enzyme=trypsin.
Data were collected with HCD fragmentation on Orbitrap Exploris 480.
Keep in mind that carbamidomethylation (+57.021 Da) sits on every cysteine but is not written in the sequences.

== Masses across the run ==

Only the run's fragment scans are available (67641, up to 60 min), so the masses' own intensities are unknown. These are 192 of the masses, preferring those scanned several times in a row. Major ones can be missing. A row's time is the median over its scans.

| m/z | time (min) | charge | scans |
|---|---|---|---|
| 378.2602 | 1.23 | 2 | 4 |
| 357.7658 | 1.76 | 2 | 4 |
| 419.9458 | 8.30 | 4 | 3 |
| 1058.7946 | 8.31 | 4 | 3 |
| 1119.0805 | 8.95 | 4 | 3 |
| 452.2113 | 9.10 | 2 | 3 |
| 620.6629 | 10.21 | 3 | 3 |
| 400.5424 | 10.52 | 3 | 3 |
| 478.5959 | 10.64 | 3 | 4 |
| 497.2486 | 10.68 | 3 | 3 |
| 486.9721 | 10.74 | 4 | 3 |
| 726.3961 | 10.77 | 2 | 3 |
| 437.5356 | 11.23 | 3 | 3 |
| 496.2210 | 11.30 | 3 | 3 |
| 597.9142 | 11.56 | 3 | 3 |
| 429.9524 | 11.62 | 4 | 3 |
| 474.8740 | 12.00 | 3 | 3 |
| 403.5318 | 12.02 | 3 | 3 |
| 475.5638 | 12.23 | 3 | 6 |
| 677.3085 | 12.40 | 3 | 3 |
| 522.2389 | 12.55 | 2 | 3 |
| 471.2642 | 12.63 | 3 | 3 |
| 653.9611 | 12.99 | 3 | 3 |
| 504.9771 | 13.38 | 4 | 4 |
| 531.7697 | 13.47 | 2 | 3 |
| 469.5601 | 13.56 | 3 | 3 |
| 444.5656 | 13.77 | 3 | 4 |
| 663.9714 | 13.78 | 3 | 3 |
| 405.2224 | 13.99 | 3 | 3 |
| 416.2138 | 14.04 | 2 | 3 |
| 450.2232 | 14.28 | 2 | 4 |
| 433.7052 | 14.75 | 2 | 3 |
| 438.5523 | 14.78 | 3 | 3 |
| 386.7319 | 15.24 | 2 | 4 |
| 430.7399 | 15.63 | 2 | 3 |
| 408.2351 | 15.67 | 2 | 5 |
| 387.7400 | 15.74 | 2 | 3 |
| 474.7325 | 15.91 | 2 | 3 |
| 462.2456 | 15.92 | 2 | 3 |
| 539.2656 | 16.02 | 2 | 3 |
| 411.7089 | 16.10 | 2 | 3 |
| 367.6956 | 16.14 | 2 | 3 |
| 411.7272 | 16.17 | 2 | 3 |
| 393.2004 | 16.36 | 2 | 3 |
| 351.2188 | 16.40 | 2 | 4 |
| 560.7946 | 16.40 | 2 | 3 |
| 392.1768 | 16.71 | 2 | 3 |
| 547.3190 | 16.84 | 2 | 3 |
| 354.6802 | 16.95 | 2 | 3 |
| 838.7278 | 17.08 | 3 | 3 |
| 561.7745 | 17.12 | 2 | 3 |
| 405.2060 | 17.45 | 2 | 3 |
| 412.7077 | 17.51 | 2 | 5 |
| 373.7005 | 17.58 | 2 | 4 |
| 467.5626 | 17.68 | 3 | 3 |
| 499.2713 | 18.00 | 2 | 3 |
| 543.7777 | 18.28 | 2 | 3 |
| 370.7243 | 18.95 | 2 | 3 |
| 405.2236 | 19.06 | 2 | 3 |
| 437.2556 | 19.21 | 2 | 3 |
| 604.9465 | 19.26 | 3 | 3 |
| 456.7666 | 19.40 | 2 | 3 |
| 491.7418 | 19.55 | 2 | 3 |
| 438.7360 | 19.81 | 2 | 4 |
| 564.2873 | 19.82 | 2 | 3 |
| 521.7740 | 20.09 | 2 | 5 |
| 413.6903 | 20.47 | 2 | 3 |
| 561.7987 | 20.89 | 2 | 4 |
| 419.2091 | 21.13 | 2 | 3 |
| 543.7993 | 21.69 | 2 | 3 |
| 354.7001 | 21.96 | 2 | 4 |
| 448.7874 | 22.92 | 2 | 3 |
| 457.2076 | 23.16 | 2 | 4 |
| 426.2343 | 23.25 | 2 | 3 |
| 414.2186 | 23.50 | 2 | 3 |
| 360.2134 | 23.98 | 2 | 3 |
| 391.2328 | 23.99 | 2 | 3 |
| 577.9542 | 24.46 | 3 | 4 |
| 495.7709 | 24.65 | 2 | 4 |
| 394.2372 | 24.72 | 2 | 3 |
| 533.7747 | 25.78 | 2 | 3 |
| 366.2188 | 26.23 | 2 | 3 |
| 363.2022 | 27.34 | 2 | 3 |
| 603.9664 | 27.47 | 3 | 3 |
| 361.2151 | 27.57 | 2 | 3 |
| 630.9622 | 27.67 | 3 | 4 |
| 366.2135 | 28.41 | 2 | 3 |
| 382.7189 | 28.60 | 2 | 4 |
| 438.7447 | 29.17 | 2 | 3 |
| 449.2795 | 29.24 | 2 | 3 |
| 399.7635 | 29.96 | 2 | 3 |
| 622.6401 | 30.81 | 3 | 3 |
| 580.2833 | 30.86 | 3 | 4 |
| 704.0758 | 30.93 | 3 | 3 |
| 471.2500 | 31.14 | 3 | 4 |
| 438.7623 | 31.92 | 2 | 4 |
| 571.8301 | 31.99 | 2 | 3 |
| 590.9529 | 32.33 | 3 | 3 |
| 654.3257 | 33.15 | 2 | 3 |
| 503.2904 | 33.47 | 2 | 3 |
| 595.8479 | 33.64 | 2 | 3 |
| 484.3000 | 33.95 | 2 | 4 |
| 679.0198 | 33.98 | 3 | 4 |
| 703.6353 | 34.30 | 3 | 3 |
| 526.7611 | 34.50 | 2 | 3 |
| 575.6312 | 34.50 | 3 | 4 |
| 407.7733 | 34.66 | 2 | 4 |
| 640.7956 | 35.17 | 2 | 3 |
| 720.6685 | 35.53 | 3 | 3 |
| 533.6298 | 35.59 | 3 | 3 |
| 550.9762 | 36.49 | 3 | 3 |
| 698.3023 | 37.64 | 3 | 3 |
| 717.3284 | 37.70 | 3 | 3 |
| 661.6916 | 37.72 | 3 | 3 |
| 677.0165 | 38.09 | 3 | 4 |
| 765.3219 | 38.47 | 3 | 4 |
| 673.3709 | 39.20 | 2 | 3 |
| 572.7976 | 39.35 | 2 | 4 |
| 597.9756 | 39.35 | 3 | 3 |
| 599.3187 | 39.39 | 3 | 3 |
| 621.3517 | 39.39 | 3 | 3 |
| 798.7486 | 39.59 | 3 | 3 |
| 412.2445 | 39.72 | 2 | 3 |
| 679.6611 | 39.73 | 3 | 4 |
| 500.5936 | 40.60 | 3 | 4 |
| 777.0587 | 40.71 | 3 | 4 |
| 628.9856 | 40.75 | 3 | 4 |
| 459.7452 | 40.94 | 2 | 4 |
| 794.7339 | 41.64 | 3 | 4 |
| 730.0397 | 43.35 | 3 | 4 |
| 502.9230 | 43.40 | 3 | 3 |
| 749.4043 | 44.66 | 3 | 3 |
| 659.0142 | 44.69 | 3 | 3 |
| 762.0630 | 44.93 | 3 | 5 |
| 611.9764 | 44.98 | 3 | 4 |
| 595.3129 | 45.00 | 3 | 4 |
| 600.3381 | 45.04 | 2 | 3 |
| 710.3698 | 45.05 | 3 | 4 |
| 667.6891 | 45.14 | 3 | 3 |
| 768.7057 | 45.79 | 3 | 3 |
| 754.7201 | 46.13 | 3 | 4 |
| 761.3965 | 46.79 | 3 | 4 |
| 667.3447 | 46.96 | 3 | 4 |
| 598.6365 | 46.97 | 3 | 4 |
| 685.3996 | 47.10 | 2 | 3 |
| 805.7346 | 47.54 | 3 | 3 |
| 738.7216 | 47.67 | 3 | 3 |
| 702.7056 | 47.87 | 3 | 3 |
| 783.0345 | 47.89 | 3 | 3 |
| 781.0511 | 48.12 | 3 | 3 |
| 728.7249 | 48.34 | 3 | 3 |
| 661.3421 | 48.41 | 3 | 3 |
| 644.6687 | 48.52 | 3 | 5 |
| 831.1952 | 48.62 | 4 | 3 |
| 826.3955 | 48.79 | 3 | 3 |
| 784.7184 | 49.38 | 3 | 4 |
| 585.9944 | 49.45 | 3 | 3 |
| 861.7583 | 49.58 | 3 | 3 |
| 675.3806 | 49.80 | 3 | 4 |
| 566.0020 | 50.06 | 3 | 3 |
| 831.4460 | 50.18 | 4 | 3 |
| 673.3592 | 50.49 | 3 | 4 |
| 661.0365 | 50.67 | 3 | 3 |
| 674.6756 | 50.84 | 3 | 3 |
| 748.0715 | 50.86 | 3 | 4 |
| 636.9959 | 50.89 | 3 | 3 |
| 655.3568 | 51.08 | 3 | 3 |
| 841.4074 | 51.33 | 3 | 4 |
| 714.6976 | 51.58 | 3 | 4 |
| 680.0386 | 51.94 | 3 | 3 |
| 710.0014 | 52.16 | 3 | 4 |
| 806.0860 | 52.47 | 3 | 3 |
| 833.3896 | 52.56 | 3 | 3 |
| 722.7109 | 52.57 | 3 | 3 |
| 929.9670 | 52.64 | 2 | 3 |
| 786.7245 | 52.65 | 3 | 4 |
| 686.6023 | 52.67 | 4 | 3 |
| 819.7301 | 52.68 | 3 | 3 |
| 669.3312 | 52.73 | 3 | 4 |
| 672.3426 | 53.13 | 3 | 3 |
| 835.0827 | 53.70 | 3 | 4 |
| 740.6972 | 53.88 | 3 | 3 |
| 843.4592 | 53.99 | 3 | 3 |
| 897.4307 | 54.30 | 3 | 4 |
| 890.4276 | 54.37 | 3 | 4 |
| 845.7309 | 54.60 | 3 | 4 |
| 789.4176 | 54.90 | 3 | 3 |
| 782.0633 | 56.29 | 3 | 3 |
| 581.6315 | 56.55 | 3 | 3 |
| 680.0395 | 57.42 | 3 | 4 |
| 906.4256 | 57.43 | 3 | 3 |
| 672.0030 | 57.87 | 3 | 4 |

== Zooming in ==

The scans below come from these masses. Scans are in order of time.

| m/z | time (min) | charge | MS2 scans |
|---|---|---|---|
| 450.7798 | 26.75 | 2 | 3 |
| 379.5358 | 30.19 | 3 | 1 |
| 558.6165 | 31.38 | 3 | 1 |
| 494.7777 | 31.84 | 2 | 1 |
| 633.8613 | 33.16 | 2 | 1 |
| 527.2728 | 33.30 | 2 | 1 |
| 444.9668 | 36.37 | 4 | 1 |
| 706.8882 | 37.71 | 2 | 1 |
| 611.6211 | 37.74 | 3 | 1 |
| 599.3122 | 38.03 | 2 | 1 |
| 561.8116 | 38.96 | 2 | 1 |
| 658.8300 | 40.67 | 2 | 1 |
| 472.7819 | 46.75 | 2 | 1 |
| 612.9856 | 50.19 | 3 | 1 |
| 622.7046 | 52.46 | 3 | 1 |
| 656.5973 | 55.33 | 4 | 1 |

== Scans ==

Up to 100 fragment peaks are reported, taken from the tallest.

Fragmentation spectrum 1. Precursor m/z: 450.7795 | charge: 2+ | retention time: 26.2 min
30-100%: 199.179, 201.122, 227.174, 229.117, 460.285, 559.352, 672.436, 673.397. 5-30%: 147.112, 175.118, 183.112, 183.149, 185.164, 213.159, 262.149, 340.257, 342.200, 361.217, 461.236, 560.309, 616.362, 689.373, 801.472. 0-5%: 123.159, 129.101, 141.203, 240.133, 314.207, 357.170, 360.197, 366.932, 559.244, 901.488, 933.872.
Ions assigned: 175.118 is y1 +R, 262.149 is y2 +S, 361.217 is y3 +V, 460.285 is y4 +V, 559.352 is y5 +V, 672.436 is y6 +I, 801.472 is y7 +E, 229.117 is b2 +VE, 342.200 is b3 +I, 201.122 is a2, 314.207 is a3, 185.164 is int(IV-CO), 213.159 is int(IV)
Sequence: VEIVVVSR
Certainty: firm
Competing matches: none found

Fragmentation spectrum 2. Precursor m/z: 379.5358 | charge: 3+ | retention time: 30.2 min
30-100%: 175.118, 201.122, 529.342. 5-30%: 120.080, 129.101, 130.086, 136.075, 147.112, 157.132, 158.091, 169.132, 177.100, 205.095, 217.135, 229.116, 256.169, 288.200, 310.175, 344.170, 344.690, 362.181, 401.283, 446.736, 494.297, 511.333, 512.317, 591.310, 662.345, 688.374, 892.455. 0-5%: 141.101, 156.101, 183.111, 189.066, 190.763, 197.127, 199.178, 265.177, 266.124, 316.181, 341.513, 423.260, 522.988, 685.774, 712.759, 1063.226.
Ions assigned: 147.112 is y1 +K, 310.175 is y2 +Y, 423.260 is y3 +I, 494.297 is y4 +A, 316.181 is y5++ +H, 688.374 is y6 +G, 344.690 is y6++, 892.455 is y8 +GF, 446.736 is y8++, 129.101 is y1-H2O, 130.086 is y1-NH3, 217.135 is a2, 266.124 is int(GHA), 120.080 is imm(F), 136.075 is imm(Y)
Sequence: IMGFGHAIYK
Certainty: firm
Competing matches: none found

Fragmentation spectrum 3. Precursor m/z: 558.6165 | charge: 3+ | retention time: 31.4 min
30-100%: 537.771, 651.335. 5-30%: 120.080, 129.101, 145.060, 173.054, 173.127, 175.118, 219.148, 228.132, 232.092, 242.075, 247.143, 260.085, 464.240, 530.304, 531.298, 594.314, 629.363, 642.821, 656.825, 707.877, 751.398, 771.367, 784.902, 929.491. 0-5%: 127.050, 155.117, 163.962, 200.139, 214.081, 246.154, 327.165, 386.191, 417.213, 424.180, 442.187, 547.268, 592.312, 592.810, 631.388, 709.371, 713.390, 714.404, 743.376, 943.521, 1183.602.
Ions assigned: 175.118 is y1 +R, 246.154 is y2 +A, 771.367 is y7, 386.191 is y7++, 464.240 is y8++ +R, 537.771 is y9++ +F, 594.314 is y10++ +L, 651.335 is y11++ +N, 707.877 is y12++ +I, 751.398 is y13++ +S, 173.054 is b2 +DG, 260.085 is b3 +S, 642.821 is y11-NH3++, 242.075 is b3-H2O, 145.060 is a2, 232.092 is a3, 200.139 is int(IN-CO), 228.132 is int(IN), 531.298 is int(NLFR), 120.080 is imm(F)
Sequence: DGSINLFRPDQNAAR
Certainty: firm
Competing matches: none found

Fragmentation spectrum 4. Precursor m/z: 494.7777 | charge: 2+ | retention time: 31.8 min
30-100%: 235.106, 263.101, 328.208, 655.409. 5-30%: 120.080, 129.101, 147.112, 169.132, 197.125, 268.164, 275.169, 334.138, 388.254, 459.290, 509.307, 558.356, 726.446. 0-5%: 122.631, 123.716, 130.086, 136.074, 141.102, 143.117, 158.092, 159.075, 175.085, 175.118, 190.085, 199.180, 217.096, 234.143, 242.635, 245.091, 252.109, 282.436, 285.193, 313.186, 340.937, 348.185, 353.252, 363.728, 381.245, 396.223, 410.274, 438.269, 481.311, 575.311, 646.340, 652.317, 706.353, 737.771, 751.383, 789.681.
Ions assigned: 147.112 is y1 +K, 275.169 is y3 +GA, 388.254 is y4 +L, 459.290 is y5 +A, 558.356 is y6 +V, 655.409 is y7 +P, 328.208 is y7++, 726.446 is y8 +A, 363.728 is y8++, 263.101 is b2 +DF, 334.138 is b3 +A, 129.101 is y1-H2O, 130.086 is y1-NH3, 245.091 is b2-H2O, 235.106 is a2, 169.132 is int(PV-CO), 197.125 is int(PV), 268.164 is int(APV), 313.186 is int(ALGA), 381.245 is int(PVAL), 438.269 is int(PVALG), 509.307 is int(PVALGA), 120.080 is imm(F)
Sequence: DFAPVALGAK
Certainty: firm
Competing matches: none found

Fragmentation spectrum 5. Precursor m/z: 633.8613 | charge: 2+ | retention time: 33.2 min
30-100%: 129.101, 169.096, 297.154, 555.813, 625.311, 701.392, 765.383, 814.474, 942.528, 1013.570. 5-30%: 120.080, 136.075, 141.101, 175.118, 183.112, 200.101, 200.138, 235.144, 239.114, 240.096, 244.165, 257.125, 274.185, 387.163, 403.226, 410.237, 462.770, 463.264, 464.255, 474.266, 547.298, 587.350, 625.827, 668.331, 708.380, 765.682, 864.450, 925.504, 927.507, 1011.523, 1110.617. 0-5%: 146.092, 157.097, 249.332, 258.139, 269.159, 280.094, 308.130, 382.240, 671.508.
Ions assigned: 175.118 is y1 +R, 274.185 is y2 +V, 403.226 is y3 +E, 474.266 is y4 +A, 587.350 is y5 +I, 701.392 is y6 +N, 814.474 is y7 +I, 942.528 is y8 +Q, 1013.570 is y9 +A, 1110.617 is y10 +P, 555.813 is y10++, 157.097 is b2 +GV, 925.504 is y8-NH3, 462.770 is y8-H2O++, 547.298 is y10-NH3++, 129.101 is a2, 141.101 is int(PA-CO), 169.096 is int(PA), 200.101 is int(AQ), 297.154 is int(PAQ), 410.237 is int(PAQI)
Sequence: GVPAQINIAEVR
Certainty: firm
Competing matches: none found

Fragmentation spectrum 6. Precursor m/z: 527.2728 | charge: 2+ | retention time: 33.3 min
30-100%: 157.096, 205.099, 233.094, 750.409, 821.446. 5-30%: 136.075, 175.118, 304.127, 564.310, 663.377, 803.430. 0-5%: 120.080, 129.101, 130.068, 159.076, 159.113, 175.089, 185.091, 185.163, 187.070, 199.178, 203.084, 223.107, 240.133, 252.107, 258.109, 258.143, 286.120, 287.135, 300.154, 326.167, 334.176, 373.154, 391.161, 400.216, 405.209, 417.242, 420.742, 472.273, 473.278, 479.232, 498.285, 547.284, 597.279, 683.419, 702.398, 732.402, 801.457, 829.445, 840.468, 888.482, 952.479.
Ions assigned: 175.118 is y1 +R, 417.242 is y3 +IE, 564.310 is y4 +F, 663.377 is y5 +V, 750.409 is y6 +S, 821.446 is y7 +A, 952.479 is y8 +M, 233.094 is b2 +TM, 304.127 is b3 +A, 391.161 is b4 +S, 287.135 is y2-NH3, 400.216 is y3-NH3, 547.284 is y4-NH3, 732.402 is y6-H2O, 803.430 is y7-H2O, 286.120 is b3-H2O, 373.154 is b4-H2O, 205.099 is a2, 159.076 is int(AS), 175.089 is int(MA-CO), 203.084 is int(MA), 240.133 is int(ASV-H2O), 258.143 is int(ASV), 334.176 is int(SVF), 405.209 is int(ASVF), 120.080 is imm(F)
Sequence: TMASVFIER
Certainty: firm
Competing matches: none found

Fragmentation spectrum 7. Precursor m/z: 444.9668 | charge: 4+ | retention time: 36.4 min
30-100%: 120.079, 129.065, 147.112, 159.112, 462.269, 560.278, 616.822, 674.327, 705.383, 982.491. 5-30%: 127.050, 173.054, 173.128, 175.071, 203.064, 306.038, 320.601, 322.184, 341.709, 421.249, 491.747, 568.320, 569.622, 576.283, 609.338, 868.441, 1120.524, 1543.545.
Ions assigned: 322.184 is y2 +FR, 421.249 is y3 +V, 568.320 is y4 +F, 705.383 is y5 +H, 868.441 is y6 +Y, 982.491 is y7 +N, 491.747 is y7++, 560.278 is y8++ +H, 616.822 is y9++ +I, 674.327 is y10++ +D, 129.065 is b2 +AG, 173.054 is int(GD), 175.071 is int(DS-CO), 203.064 is int(DS), 120.079 is imm(F)
Sequence: AGDSVDIHNYHFVFR
Certainty: firm
Competing matches: none found

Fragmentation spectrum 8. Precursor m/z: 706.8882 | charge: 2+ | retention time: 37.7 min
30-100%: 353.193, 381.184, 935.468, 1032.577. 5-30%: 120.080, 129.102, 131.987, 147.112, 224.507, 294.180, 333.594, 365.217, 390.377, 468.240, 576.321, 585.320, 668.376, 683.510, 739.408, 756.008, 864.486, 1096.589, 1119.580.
Ions assigned: 147.112 is y1 +K, 294.180 is y2 +F, 365.217 is y3 +A, 864.486 is y8, 1032.577 is y10 +PA, 585.320 is y11++ +H, 381.184 is b4, 935.468 is b10, 468.240 is b10++, 1119.580 is b12 +IA, 129.102 is y1-H2O, 353.193 is a4, 120.080 is imm(F)
Sequence: SGVHPAPAFAIAFK
Certainty: firm
Competing matches: none found

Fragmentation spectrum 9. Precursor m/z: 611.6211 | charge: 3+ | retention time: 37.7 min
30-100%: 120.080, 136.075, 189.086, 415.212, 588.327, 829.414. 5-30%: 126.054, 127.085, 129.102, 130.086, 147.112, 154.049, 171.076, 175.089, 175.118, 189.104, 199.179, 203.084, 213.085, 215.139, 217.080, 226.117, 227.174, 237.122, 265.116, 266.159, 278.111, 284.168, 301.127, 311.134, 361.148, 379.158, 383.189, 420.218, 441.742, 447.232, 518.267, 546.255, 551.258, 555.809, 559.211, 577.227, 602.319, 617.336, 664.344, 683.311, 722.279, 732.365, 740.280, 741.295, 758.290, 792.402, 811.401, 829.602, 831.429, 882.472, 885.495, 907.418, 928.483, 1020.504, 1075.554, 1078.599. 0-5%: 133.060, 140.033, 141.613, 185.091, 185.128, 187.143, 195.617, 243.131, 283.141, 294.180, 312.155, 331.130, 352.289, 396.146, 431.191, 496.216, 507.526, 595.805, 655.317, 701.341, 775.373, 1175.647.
Ions assigned: 147.112 is y1 +K, 284.168 is y2 +H, 447.232 is y3 +Y, 518.267 is y4 +A, 617.336 is y5 +V, 732.365 is y6 +D, 829.414 is y7 +P, 415.212 is y7++, 928.483 is y8 +V, 1075.554 is y9 +F, 217.080 is b2 +SE, 758.290 is b7, 129.102 is y1-H2O, 130.086 is y1-NH3, 266.159 is y2-H2O, 811.401 is y7-H2O, 577.227 is b6-H2O, 740.280 is b7-H2O, 189.086 is a2, 185.091 is int(PD-CO), 213.085 is int(PD), 237.122 is int(YT-CO), 265.116 is int(YT), 278.111 is int(GGY), 301.127 is int(YH), 312.155 is int(VPD), 379.158 is int(GGYT), 383.189 is int(PDVA), 546.255 is int(PDVAY), 683.311 is int(PDVAYH), 120.080 is imm(F), 136.075 is imm(Y)
Sequence: SEGGYTYFVPDVAYHK
Certainty: firm
Competing matches: none found

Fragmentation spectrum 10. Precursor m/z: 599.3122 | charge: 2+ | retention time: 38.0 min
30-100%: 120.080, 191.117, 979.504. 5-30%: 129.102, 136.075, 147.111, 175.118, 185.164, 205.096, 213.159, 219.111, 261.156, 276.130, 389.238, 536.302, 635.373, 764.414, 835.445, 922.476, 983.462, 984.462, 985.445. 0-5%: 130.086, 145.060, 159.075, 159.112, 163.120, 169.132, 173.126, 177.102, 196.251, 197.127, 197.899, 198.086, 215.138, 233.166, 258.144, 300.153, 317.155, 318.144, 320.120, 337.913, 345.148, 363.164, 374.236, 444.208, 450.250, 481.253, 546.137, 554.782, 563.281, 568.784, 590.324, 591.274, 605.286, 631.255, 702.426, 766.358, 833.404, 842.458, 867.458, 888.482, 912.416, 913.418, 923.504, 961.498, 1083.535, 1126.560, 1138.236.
Ions assigned: 147.111 is y1 +K, 389.238 is y3 +LE, 536.302 is y4 +F, 635.373 is y5 +V, 764.414 is y6 +E, 835.445 is y7 +A, 979.504 is y9 +GS, 1126.560 is y10 +F, 219.111 is b2 +AF, 276.130 is b3 +G, 363.164 is b4 +S, 922.476 is b9, 129.102 is y1-H2O, 130.086 is y1-NH3, 258.144 is y2-H2O, 961.498 is y9-H2O, 481.253 is y9-H2O++, 554.782 is y10-H2O++, 345.148 is b4-H2O, 191.117 is a2, 145.060 is int(GS), 159.075 is int(SA), 177.102 is int(FG-CO), 205.096 is int(FG), 261.156 is int(FL), 300.153 is int(AEV), 120.080 is imm(F)
Sequence: AFGSAEVFLEK
Certainty: firm
Competing matches: none found

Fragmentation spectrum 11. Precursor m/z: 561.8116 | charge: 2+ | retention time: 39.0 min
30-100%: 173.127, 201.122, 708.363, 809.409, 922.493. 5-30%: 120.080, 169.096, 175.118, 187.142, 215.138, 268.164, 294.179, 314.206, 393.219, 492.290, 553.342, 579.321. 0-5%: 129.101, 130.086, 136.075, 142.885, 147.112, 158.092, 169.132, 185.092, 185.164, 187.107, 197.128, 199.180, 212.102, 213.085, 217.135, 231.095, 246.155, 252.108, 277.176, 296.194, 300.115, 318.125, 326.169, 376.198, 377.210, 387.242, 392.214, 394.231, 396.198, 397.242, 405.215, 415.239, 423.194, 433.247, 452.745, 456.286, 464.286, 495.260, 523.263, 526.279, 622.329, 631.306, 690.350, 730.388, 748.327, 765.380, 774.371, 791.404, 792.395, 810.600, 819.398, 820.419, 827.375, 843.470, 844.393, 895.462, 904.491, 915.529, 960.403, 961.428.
Ions assigned: 175.118 is y1 +R, 246.155 is y2 +A, 393.219 is y3 +F, 492.290 is y4 +V, 579.321 is y5 +S, 708.363 is y6 +E, 809.409 is y7 +T, 922.493 is y8 +I, 201.122 is b2 +SL, 314.206 is b3 +I, 730.388 is b7, 158.092 is y1-NH3, 376.198 is y3-NH3, 690.350 is y6-H2O, 791.404 is y7-H2O, 904.491 is y8-H2O, 452.745 is y8-H2O++, 296.194 is b3-H2O, 397.242 is b4-H2O, 526.279 is b5-H2O, 173.127 is a2, 169.096 is int(SV-H2O), 187.107 is int(SV), 187.142 is int(IT-CO), 197.128 is int(IT-H2O), 213.085 is int(TE-H2O), 215.138 is int(IT), 231.095 is int(TE), 300.115 is int(TES-H2O), 318.125 is int(TES), 120.080 is imm(F)
Sequence: SLITESVFAR
Certainty: firm
Competing matches: none found

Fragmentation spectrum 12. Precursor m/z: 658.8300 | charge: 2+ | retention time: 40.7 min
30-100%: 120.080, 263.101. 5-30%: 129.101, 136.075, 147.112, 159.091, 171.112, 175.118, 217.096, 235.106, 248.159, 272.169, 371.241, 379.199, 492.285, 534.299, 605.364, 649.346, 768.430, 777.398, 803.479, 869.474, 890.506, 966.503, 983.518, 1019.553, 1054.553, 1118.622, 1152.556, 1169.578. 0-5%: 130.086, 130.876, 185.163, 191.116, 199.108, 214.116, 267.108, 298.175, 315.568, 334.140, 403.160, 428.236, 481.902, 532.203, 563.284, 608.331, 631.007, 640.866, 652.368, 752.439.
Ions assigned: 147.112 is y1 +K, 248.159 is y2 +T, 379.199 is y3 +M, 492.285 is y4 +L, 605.364 is y5 +L, 768.430 is y6 +Y, 869.474 is y7 +T, 983.518 is y8 +N, 1054.553 is y9 +A, 1169.578 is y10 +D, 263.101 is b2 +FD, 334.140 is b3 +A, 129.101 is y1-H2O, 130.086 is y1-NH3, 1152.556 is y10-NH3, 532.203 is b5-NH3, 235.106 is a2, 120.080 is imm(F), 136.075 is imm(Y)
Sequence: FDANTYLLMTK
Certainty: firm
Competing matches: none found

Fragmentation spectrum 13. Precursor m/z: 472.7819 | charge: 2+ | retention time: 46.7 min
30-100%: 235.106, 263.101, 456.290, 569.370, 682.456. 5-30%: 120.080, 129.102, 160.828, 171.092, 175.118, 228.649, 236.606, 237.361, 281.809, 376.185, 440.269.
Ions assigned: 175.118 is y1 +R, 456.290 is y4 +PAL, 228.649 is y4++, 569.370 is y5 +L, 682.456 is y6 +L, 263.101 is b2 +DF, 376.185 is b3 +L, 235.106 is a2, 120.080 is imm(F)
Sequence: DFLLPALR
Certainty: firm
Competing matches: none found

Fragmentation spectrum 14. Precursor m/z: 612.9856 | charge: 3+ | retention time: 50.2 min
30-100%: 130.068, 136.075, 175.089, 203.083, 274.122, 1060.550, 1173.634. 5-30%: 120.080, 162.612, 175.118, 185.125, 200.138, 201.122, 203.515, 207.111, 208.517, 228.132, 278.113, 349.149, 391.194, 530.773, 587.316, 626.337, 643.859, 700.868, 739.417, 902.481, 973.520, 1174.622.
Ions assigned: 175.118 is y1 +R, 626.337 is y5, 739.417 is y6 +I, 902.481 is y7 +Y, 973.520 is y8 +A, 1060.550 is y9 +S, 530.773 is y9++, 1173.634 is y10 +L, 587.316 is y10++, 643.859 is y11++ +L, 203.083 is b2 +MA, 274.122 is b3 +A, 175.089 is a2, 200.138 is int(NL-CO), 201.122 is int(LS), 228.132 is int(NL), 278.113 is int(YN), 349.149 is int(AYN), 391.194 is int(YNL), 136.075 is imm(Y)
Sequence: MAAYNLLSAYINHSIR
Certainty: firm
Competing matches: none found

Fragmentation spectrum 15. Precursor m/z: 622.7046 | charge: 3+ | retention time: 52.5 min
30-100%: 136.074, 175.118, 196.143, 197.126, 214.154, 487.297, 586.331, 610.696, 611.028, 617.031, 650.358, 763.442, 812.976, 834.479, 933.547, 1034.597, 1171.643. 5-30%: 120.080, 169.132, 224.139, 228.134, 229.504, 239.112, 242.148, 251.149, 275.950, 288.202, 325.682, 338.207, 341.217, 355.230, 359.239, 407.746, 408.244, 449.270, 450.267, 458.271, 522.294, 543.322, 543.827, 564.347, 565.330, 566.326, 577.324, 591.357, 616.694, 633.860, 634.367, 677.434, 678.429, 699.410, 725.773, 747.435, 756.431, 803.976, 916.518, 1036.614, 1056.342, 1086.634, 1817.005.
Ions assigned: 175.118 is y1 +R, 288.202 is y2 +I, 359.239 is y3 +A, 487.297 is y4 +Q, 650.358 is y5 +Y, 325.682 is y5++, 763.442 is y6 +L, 834.479 is y7 +A, 1034.597 is y9 +TV, 1171.643 is y10 +H, 586.331 is y10++, 699.410 is y12++ +LL, 756.431 is y13++ +N, 812.976 is y14++ +L, 242.148 is b2 +QL, 355.230 is b3 +L, 933.547 is b8, 577.324 is y10-H2O++, 633.860 is y11-H2O++, 747.435 is y13-H2O++, 803.976 is y14-H2O++, 224.139 is b2-H2O, 338.207 is b3-NH3, 564.347 is b5-H2O, 565.330 is b5-NH3, 677.434 is b6-H2O, 407.746 is b7-H2O++, 408.244 is b7-NH3++, 916.518 is b8-NH3, 458.271 is b8-H2O++, 1086.634 is b10-NH3, 543.322 is b10-H2O++, 214.154 is a2, 616.694 is precursor-H2O+++, 617.031 is precursor-NH3+++, 228.134 is int(LN), 239.112 is int(HT), 251.149 is int(LH), 341.217 is int(LLN), 136.074 is imm(Y), 543.827 is b10-H2O++ isotope, 634.367 is y11-H2O++ isotope
Sequence: QLLNLLHTVALYQAIR
Certainty: firm
Competing matches: none found

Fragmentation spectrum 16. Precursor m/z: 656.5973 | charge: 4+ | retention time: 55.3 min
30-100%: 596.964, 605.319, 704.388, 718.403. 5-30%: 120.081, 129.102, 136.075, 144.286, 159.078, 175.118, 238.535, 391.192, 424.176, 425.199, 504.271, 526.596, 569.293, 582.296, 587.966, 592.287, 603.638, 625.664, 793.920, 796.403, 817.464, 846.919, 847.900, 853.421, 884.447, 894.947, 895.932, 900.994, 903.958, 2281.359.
Ions assigned: no assignments
Sequence: not identified

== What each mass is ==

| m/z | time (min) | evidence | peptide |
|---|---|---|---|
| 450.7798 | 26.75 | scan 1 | VEIVVVSR |
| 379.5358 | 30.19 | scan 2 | IMGFGHAIYK |
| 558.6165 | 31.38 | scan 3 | DGSINLFRPDQNAAR |
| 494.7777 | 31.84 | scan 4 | DFAPVALGAK |
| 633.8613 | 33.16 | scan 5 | GVPAQINIAEVR |
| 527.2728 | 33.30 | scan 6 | TMASVFIER |
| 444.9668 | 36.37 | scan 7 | AGDSVDIHNYHFVFR |
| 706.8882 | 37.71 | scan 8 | SGVHPAPAFAIAFK |
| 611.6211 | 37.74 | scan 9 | SEGGYTYFVPDVAYHK |
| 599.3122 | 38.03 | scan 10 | AFGSAEVFLEK |
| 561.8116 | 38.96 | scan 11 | SLITESVFAR |
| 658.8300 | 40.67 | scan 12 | FDANTYLLMTK |
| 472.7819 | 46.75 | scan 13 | DFLLPALR |
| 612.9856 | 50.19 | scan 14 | MAAYNLLSAYINHSIR |
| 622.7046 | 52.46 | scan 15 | QLLNLLHTVALYQAIR |
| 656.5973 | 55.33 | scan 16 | unknown |